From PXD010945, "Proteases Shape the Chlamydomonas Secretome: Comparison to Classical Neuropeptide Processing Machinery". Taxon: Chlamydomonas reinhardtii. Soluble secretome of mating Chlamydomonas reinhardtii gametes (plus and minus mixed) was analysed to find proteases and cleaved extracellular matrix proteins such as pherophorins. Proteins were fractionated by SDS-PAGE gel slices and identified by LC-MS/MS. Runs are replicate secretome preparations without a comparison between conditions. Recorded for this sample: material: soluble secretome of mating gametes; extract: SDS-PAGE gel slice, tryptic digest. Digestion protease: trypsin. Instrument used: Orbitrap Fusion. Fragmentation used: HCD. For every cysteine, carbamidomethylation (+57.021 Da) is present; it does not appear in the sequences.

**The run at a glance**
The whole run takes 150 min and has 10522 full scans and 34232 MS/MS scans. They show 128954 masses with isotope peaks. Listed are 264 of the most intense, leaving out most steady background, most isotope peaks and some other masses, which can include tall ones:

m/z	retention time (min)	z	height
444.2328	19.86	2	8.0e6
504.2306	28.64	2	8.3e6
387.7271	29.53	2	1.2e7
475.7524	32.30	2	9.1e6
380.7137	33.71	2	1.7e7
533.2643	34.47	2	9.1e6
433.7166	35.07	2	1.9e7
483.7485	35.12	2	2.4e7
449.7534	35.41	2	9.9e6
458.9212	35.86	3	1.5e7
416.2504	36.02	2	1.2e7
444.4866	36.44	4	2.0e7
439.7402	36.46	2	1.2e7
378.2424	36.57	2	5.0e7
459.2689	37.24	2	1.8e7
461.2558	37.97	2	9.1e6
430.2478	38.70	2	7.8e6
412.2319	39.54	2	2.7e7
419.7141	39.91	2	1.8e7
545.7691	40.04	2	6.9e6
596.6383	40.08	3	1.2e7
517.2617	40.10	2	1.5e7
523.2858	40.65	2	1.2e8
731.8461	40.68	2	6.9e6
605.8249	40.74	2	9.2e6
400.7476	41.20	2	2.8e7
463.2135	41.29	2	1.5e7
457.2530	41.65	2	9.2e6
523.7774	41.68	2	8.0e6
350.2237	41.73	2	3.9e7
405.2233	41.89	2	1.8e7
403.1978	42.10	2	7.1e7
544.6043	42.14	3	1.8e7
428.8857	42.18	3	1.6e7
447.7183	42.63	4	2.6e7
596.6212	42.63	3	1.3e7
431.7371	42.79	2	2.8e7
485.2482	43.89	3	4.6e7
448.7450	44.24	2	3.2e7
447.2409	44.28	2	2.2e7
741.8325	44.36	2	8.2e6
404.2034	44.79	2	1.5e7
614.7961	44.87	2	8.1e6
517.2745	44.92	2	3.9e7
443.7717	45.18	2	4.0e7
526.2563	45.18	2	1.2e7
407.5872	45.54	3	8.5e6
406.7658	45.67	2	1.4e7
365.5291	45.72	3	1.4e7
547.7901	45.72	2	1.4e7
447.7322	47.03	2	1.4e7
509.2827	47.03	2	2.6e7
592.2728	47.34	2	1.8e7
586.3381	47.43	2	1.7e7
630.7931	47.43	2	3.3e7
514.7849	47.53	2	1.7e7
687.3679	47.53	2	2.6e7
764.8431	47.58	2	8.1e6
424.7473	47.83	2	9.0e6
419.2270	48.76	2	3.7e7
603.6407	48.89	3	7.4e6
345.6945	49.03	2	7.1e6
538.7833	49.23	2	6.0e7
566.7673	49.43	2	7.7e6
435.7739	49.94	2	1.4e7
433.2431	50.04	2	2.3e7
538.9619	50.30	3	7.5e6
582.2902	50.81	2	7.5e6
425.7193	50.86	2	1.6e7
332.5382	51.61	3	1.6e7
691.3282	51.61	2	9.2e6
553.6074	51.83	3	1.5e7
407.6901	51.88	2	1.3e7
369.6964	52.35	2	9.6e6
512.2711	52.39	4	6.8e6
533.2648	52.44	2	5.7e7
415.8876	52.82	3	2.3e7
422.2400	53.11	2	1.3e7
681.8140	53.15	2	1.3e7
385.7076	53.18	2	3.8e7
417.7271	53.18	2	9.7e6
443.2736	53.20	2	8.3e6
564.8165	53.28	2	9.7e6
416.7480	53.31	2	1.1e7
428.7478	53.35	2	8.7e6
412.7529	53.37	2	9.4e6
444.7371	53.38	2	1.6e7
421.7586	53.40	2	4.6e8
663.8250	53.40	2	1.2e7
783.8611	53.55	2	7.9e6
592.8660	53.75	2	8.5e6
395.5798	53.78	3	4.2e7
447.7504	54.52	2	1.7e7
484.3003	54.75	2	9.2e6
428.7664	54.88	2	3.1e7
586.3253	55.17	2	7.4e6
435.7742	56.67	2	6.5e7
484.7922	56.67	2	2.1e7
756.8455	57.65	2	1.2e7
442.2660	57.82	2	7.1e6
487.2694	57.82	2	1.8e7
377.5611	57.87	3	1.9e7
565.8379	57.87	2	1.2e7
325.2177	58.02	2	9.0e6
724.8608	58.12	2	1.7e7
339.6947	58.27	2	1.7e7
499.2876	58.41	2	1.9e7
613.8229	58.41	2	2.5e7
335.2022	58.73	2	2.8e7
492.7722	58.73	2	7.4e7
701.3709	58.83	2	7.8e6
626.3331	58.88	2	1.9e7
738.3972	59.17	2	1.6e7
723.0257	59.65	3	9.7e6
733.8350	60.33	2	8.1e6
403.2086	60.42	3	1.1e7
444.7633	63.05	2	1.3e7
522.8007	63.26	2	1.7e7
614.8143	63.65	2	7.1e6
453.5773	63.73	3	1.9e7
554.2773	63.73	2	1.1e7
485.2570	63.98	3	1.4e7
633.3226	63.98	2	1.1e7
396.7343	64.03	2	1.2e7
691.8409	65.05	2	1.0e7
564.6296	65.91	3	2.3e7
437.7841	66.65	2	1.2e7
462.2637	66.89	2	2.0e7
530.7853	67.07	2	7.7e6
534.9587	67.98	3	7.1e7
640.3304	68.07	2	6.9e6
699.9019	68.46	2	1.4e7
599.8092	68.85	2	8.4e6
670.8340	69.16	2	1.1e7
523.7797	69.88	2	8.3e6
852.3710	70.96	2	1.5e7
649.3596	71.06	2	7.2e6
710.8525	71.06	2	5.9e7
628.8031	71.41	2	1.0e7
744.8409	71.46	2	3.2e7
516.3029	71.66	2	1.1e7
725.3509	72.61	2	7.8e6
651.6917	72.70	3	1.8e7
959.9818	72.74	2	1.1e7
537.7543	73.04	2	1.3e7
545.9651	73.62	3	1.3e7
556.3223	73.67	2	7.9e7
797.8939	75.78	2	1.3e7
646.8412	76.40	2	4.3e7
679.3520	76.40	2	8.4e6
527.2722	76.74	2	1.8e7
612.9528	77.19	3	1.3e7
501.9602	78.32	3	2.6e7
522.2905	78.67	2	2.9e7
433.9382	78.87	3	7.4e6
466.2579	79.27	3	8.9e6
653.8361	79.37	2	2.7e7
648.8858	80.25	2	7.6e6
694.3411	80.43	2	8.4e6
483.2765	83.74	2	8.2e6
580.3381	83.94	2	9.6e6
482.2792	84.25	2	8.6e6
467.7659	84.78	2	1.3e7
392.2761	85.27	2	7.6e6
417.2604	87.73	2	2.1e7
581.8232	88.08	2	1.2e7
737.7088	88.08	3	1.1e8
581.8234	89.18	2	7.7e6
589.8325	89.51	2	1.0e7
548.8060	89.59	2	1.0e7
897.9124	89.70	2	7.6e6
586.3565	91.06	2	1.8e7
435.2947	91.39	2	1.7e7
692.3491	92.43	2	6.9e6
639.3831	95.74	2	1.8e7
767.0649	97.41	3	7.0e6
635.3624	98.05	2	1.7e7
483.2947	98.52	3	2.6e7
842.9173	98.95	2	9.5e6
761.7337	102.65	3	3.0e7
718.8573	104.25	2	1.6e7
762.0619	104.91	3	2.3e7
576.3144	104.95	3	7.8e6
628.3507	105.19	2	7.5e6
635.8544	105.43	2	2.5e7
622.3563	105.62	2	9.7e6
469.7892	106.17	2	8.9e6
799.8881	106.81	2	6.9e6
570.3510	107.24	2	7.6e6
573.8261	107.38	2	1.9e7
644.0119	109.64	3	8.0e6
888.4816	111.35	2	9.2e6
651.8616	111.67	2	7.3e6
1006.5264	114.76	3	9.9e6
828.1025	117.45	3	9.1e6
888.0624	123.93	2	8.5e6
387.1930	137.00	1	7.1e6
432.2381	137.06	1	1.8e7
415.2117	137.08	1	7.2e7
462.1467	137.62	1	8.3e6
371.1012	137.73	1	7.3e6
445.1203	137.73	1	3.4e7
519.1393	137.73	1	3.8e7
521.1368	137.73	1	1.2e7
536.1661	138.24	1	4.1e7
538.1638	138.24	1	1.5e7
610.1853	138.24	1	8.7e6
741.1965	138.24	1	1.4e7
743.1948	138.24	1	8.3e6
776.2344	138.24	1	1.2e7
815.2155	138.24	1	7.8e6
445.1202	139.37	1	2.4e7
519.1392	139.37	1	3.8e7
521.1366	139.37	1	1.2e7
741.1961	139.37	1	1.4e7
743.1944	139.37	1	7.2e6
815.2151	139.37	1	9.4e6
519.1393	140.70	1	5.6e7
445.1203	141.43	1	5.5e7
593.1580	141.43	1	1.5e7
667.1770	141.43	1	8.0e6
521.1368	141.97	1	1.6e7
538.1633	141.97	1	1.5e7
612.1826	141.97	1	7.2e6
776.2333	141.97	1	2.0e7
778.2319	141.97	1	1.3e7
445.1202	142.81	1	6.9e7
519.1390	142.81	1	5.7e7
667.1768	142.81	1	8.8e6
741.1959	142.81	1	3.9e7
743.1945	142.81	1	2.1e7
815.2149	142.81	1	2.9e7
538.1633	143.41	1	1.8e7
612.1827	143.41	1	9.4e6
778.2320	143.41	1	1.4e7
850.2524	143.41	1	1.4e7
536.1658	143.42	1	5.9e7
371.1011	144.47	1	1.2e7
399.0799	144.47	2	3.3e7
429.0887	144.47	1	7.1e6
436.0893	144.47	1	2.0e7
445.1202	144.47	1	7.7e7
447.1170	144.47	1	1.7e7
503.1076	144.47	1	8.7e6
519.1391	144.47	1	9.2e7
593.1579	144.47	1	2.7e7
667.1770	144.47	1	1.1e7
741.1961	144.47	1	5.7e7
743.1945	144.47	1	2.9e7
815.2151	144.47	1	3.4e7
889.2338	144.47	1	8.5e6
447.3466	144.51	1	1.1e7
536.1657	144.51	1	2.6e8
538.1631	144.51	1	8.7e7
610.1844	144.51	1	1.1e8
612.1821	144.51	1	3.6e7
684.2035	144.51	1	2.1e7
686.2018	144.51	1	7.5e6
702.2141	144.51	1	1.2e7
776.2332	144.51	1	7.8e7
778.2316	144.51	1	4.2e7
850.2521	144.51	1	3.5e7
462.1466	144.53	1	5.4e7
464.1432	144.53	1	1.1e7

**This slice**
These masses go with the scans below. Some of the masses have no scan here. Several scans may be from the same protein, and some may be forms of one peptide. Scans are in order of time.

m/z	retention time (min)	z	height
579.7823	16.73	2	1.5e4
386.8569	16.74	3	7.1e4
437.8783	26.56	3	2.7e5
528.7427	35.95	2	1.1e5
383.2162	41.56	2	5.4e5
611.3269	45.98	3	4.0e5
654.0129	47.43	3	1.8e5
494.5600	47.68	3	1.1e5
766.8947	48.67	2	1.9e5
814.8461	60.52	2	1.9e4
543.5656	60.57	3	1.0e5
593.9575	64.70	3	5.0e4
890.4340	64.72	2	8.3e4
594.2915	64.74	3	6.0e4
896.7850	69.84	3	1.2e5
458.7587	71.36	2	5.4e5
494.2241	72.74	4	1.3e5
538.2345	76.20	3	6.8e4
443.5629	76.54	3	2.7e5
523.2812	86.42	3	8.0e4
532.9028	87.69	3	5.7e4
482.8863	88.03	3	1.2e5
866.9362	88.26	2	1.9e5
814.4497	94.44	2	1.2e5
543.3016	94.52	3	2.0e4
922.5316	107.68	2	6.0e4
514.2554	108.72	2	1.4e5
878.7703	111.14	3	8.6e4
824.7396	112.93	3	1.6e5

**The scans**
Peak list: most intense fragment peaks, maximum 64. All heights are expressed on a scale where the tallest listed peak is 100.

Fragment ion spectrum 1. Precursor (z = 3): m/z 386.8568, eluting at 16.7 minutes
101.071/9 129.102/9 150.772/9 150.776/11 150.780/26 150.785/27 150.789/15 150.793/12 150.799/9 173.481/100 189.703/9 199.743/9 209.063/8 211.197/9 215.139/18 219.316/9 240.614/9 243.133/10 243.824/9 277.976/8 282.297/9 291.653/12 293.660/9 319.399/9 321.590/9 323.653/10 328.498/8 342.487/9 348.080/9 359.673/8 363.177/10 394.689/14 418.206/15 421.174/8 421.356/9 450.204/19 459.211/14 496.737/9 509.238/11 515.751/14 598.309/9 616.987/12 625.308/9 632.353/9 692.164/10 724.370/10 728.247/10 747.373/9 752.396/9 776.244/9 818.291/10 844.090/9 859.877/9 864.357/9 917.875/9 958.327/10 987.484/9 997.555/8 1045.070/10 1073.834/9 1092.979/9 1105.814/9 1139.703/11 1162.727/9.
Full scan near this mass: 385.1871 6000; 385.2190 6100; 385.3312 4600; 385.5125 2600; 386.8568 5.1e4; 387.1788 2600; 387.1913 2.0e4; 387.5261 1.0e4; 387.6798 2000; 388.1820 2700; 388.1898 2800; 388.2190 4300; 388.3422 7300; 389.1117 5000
Peptide: GALEAAHM[+15.9949]NTK (90%)
Source protein: Protein phosphatase (CHLRE_06g257850v5, A0A2K3DMI8)
Interpreted peaks: 101.07 -> a2, 129.10 -> y1-18, 291.65 -> y5-64^2, 323.65 -> y5^2, 394.69 -> y7^2, 450.20 -> y8-18^2, 459.21 -> y8^2, 509.24 -> y4, 515.75 -> y9^2, 724.37 -> y7-64

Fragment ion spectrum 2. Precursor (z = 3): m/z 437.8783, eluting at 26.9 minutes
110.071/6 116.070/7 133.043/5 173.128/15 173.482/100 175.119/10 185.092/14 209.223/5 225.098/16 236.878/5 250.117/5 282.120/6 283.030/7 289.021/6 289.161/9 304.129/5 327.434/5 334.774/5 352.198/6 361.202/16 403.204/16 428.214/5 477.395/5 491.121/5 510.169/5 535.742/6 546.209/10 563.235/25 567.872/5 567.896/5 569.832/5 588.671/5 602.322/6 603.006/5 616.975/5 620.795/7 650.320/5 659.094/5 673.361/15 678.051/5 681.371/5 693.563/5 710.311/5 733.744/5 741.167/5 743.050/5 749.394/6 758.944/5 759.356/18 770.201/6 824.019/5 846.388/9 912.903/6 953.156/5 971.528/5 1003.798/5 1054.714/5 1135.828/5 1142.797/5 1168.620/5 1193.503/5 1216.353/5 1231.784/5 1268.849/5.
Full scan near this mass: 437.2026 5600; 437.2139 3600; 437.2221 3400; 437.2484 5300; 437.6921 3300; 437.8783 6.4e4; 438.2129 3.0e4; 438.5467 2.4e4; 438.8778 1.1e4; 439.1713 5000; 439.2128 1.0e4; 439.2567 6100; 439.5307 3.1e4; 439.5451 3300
Peptide: AGLSHSPVCNGGR (99%)
Source protein: LciB (Pmp1, Q0ZAI6)
Interpreted peaks: 110.07 -> imm. H, 133.04 -> imm. C(cam), 175.12 -> y1, 282.12 -> y5^2, 289.16 -> y3, 403.20 -> y4, 535.74 -> y10^2, 546.21 -> y5-17, 563.24 -> y5, 620.80 -> y12^2, 650.32 -> b7, 749.39 -> b8, 759.36 -> y7, 846.39 -> y8

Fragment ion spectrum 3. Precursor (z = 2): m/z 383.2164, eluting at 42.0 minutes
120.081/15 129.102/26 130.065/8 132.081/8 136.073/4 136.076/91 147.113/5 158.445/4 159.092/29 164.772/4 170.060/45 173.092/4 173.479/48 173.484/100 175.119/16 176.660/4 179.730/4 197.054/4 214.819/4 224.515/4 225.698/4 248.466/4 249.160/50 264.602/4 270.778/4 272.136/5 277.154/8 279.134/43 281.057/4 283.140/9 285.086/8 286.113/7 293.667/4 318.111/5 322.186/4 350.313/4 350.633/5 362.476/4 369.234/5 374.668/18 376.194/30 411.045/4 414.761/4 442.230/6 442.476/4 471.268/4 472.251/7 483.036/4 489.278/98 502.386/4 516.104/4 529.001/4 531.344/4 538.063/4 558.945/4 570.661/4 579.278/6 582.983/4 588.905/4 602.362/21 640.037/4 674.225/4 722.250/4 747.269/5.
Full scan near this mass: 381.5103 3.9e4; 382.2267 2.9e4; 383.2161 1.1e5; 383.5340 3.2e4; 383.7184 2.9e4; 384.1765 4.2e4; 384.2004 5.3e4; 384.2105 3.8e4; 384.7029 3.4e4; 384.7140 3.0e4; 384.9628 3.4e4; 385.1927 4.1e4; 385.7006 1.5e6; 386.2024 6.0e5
Peptide: YILGSGR (50%)
Source protein: 3-beta hydroxysteroid dehydrogenase/isomerase domain-containing protein (CHLRE_12g518650v5, A8J664), if the peptide is right
Interpreted peaks: 136.08 -> imm. Y, 175.12 -> y1, 249.16 -> a2, 277.15 -> b2, 376.19 -> y4, 471.27 -> y5-18, 472.25 -> y5-17, 489.28 -> y5, 602.36 -> y6

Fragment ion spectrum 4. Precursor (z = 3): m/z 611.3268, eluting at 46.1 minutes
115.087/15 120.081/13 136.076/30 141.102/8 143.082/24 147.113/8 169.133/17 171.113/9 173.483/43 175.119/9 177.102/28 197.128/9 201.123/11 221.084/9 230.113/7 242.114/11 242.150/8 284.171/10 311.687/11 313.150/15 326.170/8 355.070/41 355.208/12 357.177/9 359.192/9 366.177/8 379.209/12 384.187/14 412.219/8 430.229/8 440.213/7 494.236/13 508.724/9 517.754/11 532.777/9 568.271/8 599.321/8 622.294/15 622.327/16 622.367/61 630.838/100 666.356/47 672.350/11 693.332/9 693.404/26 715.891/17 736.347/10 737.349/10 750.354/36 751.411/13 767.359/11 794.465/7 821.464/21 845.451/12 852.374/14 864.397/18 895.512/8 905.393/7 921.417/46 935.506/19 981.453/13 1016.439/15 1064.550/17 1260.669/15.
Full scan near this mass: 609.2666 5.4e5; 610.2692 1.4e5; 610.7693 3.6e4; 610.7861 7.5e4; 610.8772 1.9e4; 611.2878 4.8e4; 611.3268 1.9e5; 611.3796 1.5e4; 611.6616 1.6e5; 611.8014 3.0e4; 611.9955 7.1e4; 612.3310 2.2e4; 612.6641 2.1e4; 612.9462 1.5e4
Peptide: AASTAVAPVENGAAPAVAHK (99%)
Source protein: LciB (Pmp1, Q0ZAI6)
Interpreted peaks: 115.09 -> a2, 143.08 -> b2, 147.11 -> y1, 169.13 -> int. PV-28, 171.11 -> int. AV, 197.13 -> int. PV, 230.11 -> b3, 242.15 -> int. AVA, 284.17 -> y2, 311.69 -> y6^2, 313.15 -> b4-18, 326.17 -> int. PVE, 355.21 -> y3, 359.19 -> int. STAV, 379.21 -> int. AVAH, 384.19 -> b5-18, 440.21 -> int. PVEN, 532.78 -> y11^2, 568.27 -> int. PVENGA, 622.33 -> y13-17^2, 622.37 -> y6, 630.84 -> y13^2, 666.36 -> y14^2, 693.40 -> y7, 715.89 -> y15^2, 751.41 -> y16^2, 821.46 -> y9, 845.45 -> y18^2, 935.51 -> y10, 1064.55 -> y11, 1260.67 -> y13

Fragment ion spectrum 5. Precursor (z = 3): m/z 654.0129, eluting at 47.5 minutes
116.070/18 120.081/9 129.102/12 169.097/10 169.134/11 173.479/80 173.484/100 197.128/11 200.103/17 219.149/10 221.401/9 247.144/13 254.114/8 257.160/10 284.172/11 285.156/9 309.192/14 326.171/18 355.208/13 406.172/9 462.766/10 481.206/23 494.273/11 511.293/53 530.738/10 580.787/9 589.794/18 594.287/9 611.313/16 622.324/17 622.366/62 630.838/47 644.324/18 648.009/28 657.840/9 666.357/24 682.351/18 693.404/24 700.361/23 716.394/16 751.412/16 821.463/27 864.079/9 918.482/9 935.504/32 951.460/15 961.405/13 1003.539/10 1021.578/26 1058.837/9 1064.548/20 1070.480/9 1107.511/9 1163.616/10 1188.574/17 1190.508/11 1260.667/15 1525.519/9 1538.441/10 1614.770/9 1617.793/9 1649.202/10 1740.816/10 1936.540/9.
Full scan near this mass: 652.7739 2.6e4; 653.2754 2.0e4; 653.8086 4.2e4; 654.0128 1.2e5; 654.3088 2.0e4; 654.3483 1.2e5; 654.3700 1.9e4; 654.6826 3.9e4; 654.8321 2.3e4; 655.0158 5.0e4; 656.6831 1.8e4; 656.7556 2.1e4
Relative to scan 4, the neutral mass is about 128.06 Da heavier. The peaks in common include scan 4's y7, y9, y10, y11, y13, y13^2, y14^2 and y16^2.
Peptide: QAASTAVAPVENGAAPAVAHK (99%)
Source protein: LciB (Pmp1, Q0ZAI6)
Interpreted peaks: 129.10 -> y1-18, 200.10 -> b2, 254.11 -> b3-17, 284.17 -> y2, 326.17 -> int. PVE, 355.21 -> y3, 611.31 -> b7-18, 622.32 -> y13-17^2, 622.37 -> y6, 630.84 -> y13^2, 648.01 -> precursor-18^3, 657.84 -> y14-17^2, 666.36 -> y14^2, 682.35 -> b8-18, 693.40 -> y7, 700.36 -> b8, 751.41 -> y16^2, 821.46 -> y9, 918.48 -> y10-17, 935.50 -> y10, 1064.55 -> y11, 1163.62 -> y12, 1260.67 -> y13

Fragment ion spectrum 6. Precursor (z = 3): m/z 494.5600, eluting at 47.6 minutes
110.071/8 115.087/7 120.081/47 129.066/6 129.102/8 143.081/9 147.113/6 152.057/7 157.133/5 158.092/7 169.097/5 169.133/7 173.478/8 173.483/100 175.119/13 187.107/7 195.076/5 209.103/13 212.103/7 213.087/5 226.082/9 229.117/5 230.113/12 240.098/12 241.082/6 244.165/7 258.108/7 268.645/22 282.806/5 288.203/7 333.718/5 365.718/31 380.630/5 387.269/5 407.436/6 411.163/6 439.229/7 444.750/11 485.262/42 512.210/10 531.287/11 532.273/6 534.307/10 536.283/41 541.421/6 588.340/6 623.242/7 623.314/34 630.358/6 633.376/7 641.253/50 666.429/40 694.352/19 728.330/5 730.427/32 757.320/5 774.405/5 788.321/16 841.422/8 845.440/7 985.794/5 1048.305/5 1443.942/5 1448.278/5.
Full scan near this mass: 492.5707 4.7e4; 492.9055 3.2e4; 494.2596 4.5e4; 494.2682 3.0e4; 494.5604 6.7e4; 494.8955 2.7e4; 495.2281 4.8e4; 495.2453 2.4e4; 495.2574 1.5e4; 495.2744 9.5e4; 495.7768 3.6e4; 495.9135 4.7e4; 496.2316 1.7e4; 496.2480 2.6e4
Peptide: HASDTEFASPYTR (99%)
Source protein: Protein phosphatase (CHLRE_06g257850v5, A0A2K3DMI8)
Interpreted peaks: 110.07 -> imm. H, 120.08 -> imm. F, 158.09 -> y1-17, 175.12 -> y1, 209.10 -> b2, 268.65 -> y4^2, 411.16 -> b4, 439.23 -> y3, 512.21 -> b5, 536.28 -> y4, 623.24 -> b6-18, 623.31 -> y5, 641.25 -> b6, 694.35 -> y6, 788.32 -> b7, 841.42 -> y7

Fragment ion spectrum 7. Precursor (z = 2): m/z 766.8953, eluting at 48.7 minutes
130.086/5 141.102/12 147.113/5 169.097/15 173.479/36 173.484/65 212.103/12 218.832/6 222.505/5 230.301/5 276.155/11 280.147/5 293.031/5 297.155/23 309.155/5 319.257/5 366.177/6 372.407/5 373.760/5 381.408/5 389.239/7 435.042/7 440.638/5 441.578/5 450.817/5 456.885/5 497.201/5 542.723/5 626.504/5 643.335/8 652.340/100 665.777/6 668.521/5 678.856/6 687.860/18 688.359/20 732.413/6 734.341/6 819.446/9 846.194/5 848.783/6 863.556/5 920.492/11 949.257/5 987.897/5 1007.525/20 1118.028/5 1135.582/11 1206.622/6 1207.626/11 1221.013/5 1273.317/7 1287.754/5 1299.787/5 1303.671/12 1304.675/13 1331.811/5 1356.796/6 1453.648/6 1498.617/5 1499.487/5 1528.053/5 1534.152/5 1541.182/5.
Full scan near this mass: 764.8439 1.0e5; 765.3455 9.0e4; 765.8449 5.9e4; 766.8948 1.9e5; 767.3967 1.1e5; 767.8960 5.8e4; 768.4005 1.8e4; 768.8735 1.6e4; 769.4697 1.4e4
Peptide: ASAPAQSTSTELIEK (99%)
Source protein: Protein phosphatase (CHLRE_06g257850v5, A0A2K3DMI8)
Interpreted peaks: 130.09 -> y1-17, 147.11 -> y1, 212.10 -> b3-18, 276.16 -> y2, 297.16 -> int. PAQ, 309.16 -> b4-18, 389.24 -> y3, 643.34 -> y12-18^2, 652.34 -> y12^2, 678.86 -> y13-18^2, 687.86 -> y13^2, 688.36 -> y13^2 isotope, 732.41 -> y6, 819.45 -> y7, 920.49 -> y8, 1007.53 -> y9, 1135.58 -> y10, 1206.62 -> y11, 1303.67 -> y12, 1304.68 -> y12 isotope

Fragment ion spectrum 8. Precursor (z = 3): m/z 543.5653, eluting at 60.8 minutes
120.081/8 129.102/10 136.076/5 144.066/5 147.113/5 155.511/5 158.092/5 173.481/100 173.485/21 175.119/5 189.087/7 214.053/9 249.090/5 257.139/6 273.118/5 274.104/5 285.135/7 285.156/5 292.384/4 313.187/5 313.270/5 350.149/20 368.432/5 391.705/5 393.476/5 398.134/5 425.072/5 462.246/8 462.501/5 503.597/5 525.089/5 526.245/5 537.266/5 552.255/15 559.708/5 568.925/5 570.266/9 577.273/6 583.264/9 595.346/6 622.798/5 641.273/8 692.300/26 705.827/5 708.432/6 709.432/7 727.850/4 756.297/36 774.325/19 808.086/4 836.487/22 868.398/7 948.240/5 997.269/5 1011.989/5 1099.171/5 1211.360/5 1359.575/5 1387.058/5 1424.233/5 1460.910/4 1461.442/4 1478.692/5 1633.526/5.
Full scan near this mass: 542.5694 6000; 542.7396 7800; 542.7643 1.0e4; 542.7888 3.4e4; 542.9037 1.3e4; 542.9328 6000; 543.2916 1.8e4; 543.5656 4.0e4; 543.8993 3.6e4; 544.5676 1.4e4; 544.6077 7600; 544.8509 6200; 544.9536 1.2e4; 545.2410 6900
Peptide: HFPSTM[+15.9949]GVDDFM[+15.9949]GR (99%)
Source protein: LciB (Pmp1, Q0ZAI6)
Interpreted peaks: 120.08 -> imm. F, 158.09 -> y1-17, 175.12 -> y1, 257.14 -> a2, 285.14 -> b2, 350.15 -> b6-18^2, 462.25 -> y4-64, 526.25 -> y4, 552.26 -> b5-18, 570.27 -> b5, 577.27 -> y5-64, 641.27 -> y5, 692.30 -> y6-64, 756.30 -> y6, 774.33 -> b7

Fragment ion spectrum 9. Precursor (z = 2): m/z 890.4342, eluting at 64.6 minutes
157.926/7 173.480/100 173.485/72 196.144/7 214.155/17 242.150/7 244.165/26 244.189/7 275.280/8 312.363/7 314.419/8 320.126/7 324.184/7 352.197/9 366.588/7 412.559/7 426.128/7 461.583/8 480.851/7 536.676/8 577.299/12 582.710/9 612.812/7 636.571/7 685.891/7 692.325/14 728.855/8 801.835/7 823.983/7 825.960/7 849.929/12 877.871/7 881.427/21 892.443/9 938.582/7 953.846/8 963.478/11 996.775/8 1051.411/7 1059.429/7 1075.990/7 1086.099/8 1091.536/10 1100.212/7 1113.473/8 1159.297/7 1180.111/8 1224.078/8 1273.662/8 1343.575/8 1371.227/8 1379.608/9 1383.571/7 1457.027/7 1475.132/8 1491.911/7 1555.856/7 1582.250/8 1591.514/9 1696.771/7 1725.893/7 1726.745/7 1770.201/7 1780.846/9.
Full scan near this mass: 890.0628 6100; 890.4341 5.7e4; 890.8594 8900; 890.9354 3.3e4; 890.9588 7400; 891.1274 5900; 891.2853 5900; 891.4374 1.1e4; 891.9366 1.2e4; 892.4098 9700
Peptide: QIQTM[+15.9949]AQASLN[+0.9840]GFEPK (85%)
Source protein: LciB (Pmp1, Q0ZAI6)
Interpreted peaks: 214.16 -> a2, 242.15 -> b2, 244.17 -> y2, 352.20 -> b3-18, 577.30 -> y5, 692.33 -> y6, 881.43 -> precursor-18^2, 892.44 -> y8, 963.48 -> y9, 1091.54 -> y10

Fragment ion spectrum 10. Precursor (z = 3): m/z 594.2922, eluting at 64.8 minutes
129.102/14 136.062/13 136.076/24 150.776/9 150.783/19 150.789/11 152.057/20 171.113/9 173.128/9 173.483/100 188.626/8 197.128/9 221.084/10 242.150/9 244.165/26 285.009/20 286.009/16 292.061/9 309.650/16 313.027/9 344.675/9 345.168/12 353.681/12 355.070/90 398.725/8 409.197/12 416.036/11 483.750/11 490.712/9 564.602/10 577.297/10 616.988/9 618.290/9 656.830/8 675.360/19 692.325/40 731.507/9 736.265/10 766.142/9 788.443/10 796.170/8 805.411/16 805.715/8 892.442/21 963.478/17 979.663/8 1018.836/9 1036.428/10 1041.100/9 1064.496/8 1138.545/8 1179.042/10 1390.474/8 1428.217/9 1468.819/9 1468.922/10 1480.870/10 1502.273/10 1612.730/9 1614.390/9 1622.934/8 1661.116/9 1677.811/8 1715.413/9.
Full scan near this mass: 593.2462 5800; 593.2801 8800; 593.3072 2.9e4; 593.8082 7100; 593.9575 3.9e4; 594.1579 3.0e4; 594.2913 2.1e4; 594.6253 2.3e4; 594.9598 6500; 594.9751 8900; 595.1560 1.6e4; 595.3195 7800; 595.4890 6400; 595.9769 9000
Peptide: QIQTM[+15.9949]AQASLN[+0.9840]GFEPK selected as M+1 (45%)
Source protein: LciB (Pmp1, Q0ZAI6), if the peptide is right
Interpreted peaks: 129.10 -> y1-18, 242.15 -> b2, 244.17 -> y2, 577.30 -> y5, 618.29 -> b5, 692.33 -> y6, 805.41 -> y7, 892.44 -> y8, 963.48 -> y9

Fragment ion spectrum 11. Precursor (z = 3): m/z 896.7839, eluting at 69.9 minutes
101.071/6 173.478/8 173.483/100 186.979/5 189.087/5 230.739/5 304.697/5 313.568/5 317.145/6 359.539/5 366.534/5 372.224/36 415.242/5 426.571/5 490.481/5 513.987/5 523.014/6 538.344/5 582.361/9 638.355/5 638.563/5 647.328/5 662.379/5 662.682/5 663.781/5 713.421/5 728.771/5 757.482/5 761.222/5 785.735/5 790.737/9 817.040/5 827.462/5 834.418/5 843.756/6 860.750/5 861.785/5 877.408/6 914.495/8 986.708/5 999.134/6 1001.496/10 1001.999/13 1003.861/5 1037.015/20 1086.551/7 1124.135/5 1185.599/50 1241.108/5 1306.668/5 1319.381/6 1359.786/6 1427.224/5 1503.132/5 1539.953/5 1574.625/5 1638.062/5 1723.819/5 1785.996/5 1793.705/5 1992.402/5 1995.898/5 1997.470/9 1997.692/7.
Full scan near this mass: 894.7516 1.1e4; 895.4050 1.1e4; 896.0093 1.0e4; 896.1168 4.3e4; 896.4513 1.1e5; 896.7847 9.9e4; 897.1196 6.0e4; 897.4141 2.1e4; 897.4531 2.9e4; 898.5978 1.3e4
Peptide: TSQPTVASGSISHQDLYSGSTPLPAGK selected as M+2 (90%)
Source protein: Protein phosphatase (CHLRE_06g257850v5, A0A2K3DMI8)
Interpreted peaks: 101.07 -> imm. Q, 189.09 -> b2, 317.15 -> b3, 372.22 -> y4, 582.36 -> y6, 790.74 -> y24^3, 827.46 -> y9, 914.50 -> y10, 1001.50 -> y20^2, 1002.00 -> y20^2 isotope, 1037.02 -> y21^2, 1086.55 -> y22^2, 1185.60 -> y24^2, 1241.11 -> y25-17^2

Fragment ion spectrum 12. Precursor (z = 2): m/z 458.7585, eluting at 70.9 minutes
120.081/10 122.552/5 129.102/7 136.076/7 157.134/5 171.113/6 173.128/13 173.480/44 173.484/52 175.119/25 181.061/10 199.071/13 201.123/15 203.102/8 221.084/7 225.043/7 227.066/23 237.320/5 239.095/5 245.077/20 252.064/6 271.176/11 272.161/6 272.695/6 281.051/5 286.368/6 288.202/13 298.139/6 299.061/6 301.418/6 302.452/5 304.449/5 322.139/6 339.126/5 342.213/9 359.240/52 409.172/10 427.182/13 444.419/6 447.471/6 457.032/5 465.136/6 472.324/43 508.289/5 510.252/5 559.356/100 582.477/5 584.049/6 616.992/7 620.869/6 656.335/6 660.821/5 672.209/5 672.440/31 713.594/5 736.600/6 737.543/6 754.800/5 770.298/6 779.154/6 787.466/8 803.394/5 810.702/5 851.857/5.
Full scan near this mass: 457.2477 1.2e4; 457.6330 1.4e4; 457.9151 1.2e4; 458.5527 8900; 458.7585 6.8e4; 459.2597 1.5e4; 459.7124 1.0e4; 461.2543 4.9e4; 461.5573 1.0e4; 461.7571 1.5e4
Peptide: EDLSLALR (99%)
Source protein: Uncharacterized protein (CHLRE_02g107950v5, A8I3T1)
Interpreted peaks: 173.13 -> int. LS-28, 175.12 -> y1, 201.12 -> int. LS, 227.07 -> b2-18, 245.08 -> b2, 271.18 -> y2-17, 272.16 -> int. SLA, 288.20 -> y2, 342.21 -> y3-17, 359.24 -> y3, 427.18 -> b4-18, 472.32 -> y4, 559.36 -> y5, 672.44 -> y6, 787.47 -> y7

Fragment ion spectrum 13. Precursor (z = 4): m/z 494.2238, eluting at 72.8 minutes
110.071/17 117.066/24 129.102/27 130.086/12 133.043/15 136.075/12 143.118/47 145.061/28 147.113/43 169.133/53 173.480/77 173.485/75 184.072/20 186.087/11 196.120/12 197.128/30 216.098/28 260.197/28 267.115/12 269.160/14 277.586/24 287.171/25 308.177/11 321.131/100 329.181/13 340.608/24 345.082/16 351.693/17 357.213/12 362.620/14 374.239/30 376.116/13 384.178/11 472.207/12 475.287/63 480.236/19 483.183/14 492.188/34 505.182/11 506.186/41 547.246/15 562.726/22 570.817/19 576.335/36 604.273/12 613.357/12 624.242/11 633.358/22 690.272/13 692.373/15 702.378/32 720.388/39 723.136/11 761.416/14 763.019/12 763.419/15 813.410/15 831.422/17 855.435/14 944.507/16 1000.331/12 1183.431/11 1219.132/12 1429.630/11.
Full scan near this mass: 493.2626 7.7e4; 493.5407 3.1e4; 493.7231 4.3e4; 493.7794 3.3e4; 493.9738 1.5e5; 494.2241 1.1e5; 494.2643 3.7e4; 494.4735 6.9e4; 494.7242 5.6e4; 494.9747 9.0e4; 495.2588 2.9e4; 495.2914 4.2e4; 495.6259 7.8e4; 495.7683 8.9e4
Peptide: unknown

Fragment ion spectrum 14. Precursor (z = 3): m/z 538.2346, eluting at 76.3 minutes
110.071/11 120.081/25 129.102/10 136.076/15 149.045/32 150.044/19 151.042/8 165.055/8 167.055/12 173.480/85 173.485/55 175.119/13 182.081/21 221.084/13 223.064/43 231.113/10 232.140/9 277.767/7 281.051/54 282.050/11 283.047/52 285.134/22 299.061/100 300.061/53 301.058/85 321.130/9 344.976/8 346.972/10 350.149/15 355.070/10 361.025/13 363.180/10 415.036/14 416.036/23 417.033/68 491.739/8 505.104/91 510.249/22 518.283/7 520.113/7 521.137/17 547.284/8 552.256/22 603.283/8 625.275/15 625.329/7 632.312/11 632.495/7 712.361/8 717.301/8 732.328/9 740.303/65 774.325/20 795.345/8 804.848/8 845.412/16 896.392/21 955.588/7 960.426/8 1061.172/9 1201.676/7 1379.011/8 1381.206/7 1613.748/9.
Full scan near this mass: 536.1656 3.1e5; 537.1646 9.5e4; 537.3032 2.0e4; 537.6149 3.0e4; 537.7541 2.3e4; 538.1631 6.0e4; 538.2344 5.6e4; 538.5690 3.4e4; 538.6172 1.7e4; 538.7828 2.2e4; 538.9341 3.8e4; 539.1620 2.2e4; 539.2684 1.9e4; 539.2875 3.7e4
Compared with scan 8, the neutral mass is about 15.99 Da lighter. Shared peaks include that scan's b2, b7 and y1. Shifted by that mass: scan 8's y4 to 510.25, y5 to 625.28, y6 to 740.30.
Peptide: HFPSTM[+15.9949]GVDDFMGR (99%)
Source protein: LciB (Pmp1, Q0ZAI6)
Interpreted peaks: 110.07 -> imm. H, 120.08 -> imm. F, 175.12 -> y1, 232.14 -> y2, 285.13 -> b2, 350.15 -> b6-18^2, 363.18 -> y3, 510.25 -> y4, 552.26 -> b5-18, 625.28 -> y5, 717.30 -> b6, 740.30 -> y6, 774.33 -> b7, 896.39 -> y8

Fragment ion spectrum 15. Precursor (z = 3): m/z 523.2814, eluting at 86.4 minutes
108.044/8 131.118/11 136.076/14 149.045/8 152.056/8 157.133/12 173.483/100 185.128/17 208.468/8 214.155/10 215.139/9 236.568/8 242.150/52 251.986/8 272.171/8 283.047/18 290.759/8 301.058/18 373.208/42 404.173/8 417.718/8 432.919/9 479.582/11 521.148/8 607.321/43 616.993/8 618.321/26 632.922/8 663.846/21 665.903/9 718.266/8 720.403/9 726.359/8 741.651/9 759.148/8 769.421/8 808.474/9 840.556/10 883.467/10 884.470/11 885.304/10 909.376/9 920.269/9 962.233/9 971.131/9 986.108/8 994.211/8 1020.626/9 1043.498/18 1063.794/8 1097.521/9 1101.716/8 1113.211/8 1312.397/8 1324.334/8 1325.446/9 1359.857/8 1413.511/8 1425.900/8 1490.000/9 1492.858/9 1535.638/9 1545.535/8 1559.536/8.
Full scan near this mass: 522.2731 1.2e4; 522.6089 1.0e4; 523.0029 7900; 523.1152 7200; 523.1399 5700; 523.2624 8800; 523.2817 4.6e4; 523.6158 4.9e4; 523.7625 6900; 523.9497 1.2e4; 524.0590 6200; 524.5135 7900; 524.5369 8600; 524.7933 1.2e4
Peptide: LQLAVCYLPHPEK (99%)
Source protein: Protein phosphatase (CHLRE_06g257850v5, A0A2K3DMI8)
Interpreted peaks: 136.08 -> imm. Y, 214.16 -> a2, 242.15 -> b2, 373.21 -> y3, 607.32 -> y5, 663.85 -> y11^2, 720.40 -> y6, 883.47 -> y7, 884.47 -> y7 isotope, 1043.50 -> y8

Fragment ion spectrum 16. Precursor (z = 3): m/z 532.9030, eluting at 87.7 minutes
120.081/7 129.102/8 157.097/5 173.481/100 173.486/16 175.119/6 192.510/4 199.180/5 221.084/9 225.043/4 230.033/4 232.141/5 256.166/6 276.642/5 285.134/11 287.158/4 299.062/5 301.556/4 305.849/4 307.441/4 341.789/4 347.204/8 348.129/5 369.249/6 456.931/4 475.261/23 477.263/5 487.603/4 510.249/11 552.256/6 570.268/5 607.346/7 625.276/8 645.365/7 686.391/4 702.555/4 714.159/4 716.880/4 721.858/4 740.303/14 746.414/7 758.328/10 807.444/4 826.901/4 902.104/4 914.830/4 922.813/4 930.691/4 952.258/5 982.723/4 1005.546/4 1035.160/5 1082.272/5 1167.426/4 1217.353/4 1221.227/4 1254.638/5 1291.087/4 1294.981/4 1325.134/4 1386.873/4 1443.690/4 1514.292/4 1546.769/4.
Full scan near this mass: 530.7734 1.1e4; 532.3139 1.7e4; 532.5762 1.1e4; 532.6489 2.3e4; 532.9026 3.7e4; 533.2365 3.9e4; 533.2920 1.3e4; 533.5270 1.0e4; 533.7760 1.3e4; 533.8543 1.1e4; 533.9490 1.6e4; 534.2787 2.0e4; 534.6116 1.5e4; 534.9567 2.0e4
Against scan 14, this peptide measures about 15.99 Da lighter. Recurring here: scan 14's b2, y1, y2, y4, y5 and y6. Shifted by that mass: that scan's b7 to 758.33.
Peptide: HFPSTMGVDDFMGR (99%)
Source protein: LciB (Pmp1, Q0ZAI6)
Interpreted peaks: 120.08 -> imm. F, 175.12 -> y1, 232.14 -> y2, 285.13 -> b2, 510.25 -> y4, 552.26 -> b5-18, 570.27 -> b5, 625.28 -> y5, 740.30 -> y6, 758.33 -> b7
Likely also present: VGVLVVGAGPTGLGAATR, charge 3, m/z 532.31; its peaks: 157.10 -> b2, 256.17 -> b3, 347.20 -> y3, 369.25 -> b4, 475.26 -> y5, 645.37 -> y7, 746.41 -> y8

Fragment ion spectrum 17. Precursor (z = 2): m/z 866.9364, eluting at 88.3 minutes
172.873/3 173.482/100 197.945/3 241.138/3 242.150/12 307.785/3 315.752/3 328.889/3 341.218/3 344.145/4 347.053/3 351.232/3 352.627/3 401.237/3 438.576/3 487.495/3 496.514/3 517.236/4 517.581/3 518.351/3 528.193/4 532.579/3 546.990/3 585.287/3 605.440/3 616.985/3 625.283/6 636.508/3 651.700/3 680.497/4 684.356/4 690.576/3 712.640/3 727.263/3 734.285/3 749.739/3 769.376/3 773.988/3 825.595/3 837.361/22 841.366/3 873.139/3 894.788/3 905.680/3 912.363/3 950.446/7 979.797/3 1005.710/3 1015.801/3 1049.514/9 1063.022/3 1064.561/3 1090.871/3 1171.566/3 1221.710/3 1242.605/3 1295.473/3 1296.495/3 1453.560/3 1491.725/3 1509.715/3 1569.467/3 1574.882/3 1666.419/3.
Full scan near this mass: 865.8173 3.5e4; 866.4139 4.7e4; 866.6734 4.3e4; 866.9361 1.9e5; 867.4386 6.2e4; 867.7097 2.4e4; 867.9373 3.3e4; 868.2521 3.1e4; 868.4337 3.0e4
Peptide: LQVDEVVLPDGEEYK (99%)
Source protein: 3-dehydroquinate synthase, chloroplastic (CHLRE_08g368950v5, A8J463)
Interpreted peaks: 242.15 -> b2, 341.22 -> b3, 344.15 -> int. VDE, 528.19 -> int. PDGEE, 585.29 -> b5, 625.28 -> y5, 684.36 -> b6, 837.36 -> y7, 950.45 -> y8, 1049.51 -> y9, 1491.73 -> y13

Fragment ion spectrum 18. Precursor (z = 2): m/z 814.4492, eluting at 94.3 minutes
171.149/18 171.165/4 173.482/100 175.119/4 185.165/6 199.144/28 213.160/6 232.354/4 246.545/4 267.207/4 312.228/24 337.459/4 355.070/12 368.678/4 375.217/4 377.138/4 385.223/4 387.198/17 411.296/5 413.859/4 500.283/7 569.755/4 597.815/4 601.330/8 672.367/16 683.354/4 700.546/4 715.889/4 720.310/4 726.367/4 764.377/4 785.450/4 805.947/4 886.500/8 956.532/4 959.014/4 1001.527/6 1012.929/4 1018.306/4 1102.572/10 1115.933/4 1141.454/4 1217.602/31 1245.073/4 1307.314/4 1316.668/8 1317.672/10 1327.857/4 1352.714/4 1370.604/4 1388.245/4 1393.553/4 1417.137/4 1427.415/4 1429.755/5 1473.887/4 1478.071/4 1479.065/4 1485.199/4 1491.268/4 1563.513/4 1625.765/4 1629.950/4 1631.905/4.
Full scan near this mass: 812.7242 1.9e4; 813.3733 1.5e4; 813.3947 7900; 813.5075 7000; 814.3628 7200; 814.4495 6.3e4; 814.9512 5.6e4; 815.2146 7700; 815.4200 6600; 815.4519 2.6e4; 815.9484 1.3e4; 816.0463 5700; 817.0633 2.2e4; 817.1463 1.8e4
Peptide: VVLVDTDTLATLPDR (99%)
Source protein: 3-dehydroquinate synthase, chloroplastic (CHLRE_08g368950v5, A8J463)
Interpreted peaks: 171.15 -> a2, 175.12 -> y1, 185.17 -> int. VL-28, 199.14 -> b2, 213.16 -> int. VL, 312.23 -> b3, 387.20 -> y3, 411.30 -> b4, 500.28 -> y4, 601.33 -> y5, 672.37 -> y6, 785.45 -> y7, 886.50 -> y8, 956.53 -> b9, 1001.53 -> y9, 1102.57 -> y10, 1217.60 -> y11, 1316.67 -> y12, 1317.67 -> y12 isotope, 1429.76 -> y13

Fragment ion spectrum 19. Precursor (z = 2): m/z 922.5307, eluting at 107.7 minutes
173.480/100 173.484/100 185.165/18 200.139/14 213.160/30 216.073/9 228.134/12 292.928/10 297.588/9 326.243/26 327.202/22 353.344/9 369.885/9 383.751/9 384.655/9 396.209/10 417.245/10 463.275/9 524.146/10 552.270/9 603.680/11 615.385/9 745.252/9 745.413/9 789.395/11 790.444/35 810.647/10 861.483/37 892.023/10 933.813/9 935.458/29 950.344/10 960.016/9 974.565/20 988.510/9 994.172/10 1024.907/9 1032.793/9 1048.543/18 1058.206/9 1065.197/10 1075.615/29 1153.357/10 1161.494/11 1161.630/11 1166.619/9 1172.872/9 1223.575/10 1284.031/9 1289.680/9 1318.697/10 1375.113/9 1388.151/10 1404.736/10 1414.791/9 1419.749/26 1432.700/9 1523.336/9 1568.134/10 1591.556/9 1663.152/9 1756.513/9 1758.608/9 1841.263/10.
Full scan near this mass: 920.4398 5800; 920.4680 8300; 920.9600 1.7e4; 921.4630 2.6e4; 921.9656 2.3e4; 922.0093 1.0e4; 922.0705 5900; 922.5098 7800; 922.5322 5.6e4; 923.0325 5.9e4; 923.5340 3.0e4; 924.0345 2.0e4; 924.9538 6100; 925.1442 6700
Peptide: VLIVTNETIAPLYLER (99%)
Source protein: 3-dehydroquinate synthase, chloroplastic (CHLRE_08g368950v5, A8J463)
Interpreted peaks: 185.17 -> a2, 213.16 -> b2, 326.24 -> b3, 417.25 -> y3, 790.44 -> y6, 861.48 -> y7, 974.57 -> y8, 1075.62 -> y9, 1318.70 -> y11, 1419.75 -> y12
Likely also present: NIVINQIIFPESVGGSR, charge 2, m/z 922.01; its peaks: 228.13 -> b2, 327.20 -> b3, 935.46 -> y9, 1048.54 -> y10, 1161.63 -> y11, 1289.68 -> y12

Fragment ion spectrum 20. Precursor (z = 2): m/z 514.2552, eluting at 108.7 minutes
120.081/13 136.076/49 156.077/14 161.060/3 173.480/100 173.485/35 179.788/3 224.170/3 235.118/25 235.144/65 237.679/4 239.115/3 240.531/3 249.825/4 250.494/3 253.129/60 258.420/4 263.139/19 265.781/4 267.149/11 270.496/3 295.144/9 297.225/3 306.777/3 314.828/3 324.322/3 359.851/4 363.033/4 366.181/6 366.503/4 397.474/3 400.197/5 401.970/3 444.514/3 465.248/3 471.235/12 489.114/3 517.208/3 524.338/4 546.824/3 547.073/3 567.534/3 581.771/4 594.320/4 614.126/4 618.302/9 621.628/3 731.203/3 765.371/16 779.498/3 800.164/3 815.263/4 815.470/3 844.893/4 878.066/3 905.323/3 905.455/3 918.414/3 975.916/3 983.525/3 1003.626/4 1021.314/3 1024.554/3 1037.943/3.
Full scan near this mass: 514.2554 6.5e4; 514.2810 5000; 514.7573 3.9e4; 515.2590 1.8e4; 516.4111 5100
Peptide: YVFFAFPH (99%)
Source protein: LciB (Pmp1, Q0ZAI6)
Interpreted peaks: 120.08 -> imm. F, 136.08 -> imm. Y, 156.08 -> y1, 235.12 -> y2-18, 235.14 -> a2, 253.13 -> y2, 263.14 -> b2, 267.15 -> int. FF-28, 295.14 -> int. FF, 366.18 -> int. FFA, 400.20 -> y3, 465.25 -> int. VFFA, 471.24 -> y4, 618.30 -> y5, 765.37 -> y6

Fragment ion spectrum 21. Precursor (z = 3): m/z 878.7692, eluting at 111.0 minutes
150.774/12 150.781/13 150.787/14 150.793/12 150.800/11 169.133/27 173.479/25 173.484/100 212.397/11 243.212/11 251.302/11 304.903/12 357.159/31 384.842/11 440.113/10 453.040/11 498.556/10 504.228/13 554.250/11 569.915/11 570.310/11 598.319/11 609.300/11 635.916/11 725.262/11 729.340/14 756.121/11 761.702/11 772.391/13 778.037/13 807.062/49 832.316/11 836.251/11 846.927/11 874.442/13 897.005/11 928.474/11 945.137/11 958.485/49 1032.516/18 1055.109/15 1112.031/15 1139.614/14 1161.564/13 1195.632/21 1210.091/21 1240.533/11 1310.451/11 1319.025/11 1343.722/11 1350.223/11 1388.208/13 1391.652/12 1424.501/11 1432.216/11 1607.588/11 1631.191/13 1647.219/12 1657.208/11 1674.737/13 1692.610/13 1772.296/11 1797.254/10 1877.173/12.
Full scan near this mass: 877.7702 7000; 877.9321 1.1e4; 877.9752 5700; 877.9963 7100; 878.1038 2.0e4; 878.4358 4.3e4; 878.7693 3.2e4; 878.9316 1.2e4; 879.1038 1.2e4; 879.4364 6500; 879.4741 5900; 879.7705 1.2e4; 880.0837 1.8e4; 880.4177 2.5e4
Peptide: unassigned

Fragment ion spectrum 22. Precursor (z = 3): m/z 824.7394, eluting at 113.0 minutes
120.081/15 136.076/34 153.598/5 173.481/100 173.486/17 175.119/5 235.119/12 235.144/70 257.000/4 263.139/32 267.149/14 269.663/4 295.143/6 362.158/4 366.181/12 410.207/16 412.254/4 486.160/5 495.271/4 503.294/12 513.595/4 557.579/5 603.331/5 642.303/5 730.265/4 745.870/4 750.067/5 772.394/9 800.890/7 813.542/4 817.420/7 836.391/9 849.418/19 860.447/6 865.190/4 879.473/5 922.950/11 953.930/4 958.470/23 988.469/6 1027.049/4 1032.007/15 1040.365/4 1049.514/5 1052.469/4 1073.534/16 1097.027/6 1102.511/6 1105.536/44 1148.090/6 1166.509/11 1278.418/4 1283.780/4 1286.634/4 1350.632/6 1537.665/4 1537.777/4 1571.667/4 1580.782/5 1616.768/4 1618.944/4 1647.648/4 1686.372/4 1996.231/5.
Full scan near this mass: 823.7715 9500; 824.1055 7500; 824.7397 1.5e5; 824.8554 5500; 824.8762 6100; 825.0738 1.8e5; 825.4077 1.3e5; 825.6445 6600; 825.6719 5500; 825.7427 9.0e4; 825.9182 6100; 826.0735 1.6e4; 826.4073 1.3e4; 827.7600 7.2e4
Peptide: YVFFAFPHIAINSEGEM[+15.9949]GALSR (99%)
Source protein: LciB (Pmp1, Q0ZAI6)
Interpreted peaks: 120.08 -> imm. F, 136.08 -> imm. Y, 175.12 -> y1, 235.12 -> int. PH, 235.14 -> a2, 263.14 -> b2, 267.15 -> int. FF-28, 295.14 -> int. FF, 366.18 -> int. FFA, 410.21 -> b3, 412.25 -> int. IAIN, 495.27 -> int. FPHI, 503.29 -> y5, 745.87 -> b13-17^2, 772.39 -> y8-64, 800.89 -> y15^2, 817.42 -> y16-64^2, 836.39 -> y8, 849.42 -> y16^2, 922.95 -> y17^2, 958.47 -> y18^2, 988.47 -> y10-64, 1032.01 -> y19^2, 1052.47 -> y10, 1073.53 -> y20-64^2, 1097.03 -> b20-18^2, 1102.51 -> y11-64, 1105.54 -> y20^2, 1166.51 -> y11, 1286.63 -> y13-64, 1350.63 -> y13

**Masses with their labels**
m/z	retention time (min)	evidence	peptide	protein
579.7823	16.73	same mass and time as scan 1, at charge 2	GALEAAHM[+15.9949]NTK	Protein phosphatase (A0A2K3DMI8)
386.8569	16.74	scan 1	GALEAAHM[+15.9949]NTK	Protein phosphatase (A0A2K3DMI8)
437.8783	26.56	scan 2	AGLSHSPVCNGGR	Pmp1
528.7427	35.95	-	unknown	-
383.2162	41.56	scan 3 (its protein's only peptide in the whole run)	YILGSGR (uncertain)	3-beta hydroxysteroid dehydrogenase/isomerase domain-containing protein (A8J664), if the peptide is right (rests on one peptide)
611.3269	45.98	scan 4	AASTAVAPVENGAAPAVAHK	Pmp1
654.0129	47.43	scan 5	QAASTAVAPVENGAAPAVAHK	Pmp1
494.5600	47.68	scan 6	HASDTEFASPYTR	Protein phosphatase (A0A2K3DMI8)
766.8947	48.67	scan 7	ASAPAQSTSTELIEK	Protein phosphatase (A0A2K3DMI8)
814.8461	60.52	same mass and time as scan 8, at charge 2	HFPSTM[+15.9949]GVDDFM[+15.9949]GR	Pmp1
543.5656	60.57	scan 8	HFPSTM[+15.9949]GVDDFM[+15.9949]GR	Pmp1
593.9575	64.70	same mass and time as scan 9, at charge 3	QIQTM[+15.9949]AQASLN[+0.9840]GFEPK	Pmp1
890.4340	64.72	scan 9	QIQTM[+15.9949]AQASLN[+0.9840]GFEPK	Pmp1
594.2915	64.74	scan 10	QIQTM[+15.9949]AQASLN[+0.9840]GFEPK selected as M+1 (only a guess)	Pmp1, if the peptide is right
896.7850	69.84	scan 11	TSQPTVASGSISHQDLYSGSTPLPAGK selected as M+2	Protein phosphatase (A0A2K3DMI8)
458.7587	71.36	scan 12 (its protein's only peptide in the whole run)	EDLSLALR	Uncharacterized protein (A8I3T1) (rests on one peptide)
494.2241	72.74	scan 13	unknown	-
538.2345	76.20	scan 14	HFPSTM[+15.9949]GVDDFMGR	Pmp1
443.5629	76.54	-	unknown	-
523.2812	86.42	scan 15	LQLAVCYLPHPEK	Protein phosphatase (A0A2K3DMI8)
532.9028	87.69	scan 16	HFPSTMGVDDFMGR	Pmp1
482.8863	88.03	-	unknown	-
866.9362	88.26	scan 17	LQVDEVVLPDGEEYK	3-dehydroquinate synthase, chloroplastic (A8J463)
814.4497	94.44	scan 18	VVLVDTDTLATLPDR	3-dehydroquinate synthase, chloroplastic (A8J463)
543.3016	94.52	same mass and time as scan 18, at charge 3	VVLVDTDTLATLPDR	3-dehydroquinate synthase, chloroplastic (A8J463)
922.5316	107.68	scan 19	VLIVTNETIAPLYLER	3-dehydroquinate synthase, chloroplastic (A8J463)
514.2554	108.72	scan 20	YVFFAFPH	Pmp1
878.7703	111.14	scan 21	unknown	-
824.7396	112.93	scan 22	YVFFAFPHIAINSEGEM[+15.9949]GALSR	Pmp1

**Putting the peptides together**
- Scans 1, 6, 7, 11 and 15: 5 peptides of Protein phosphatase (CHLRE_06g257850v5, A0A2K3DMI8). These scans cover residues 18-59, 63-75, 147-157 and 281-293 of its 374 residues.
- Scans 2, 4, 5, 8, 9, 14, 16, 20 and 22: 7 peptides of LciB (Pmp1, Q0ZAI6). These scans cover residues 52-72, 85-98, 158-170, 173-194 and 343-358 of its 448 residues. Scan 10 may belong here too.
- Scans 17, 18 and 19: 3 peptides of 3-dehydroquinate synthase, chloroplastic (CHLRE_08g368950v5, A8J463). These scans cover residues 140-155, 166-180 and 266-280 of its 476 residues.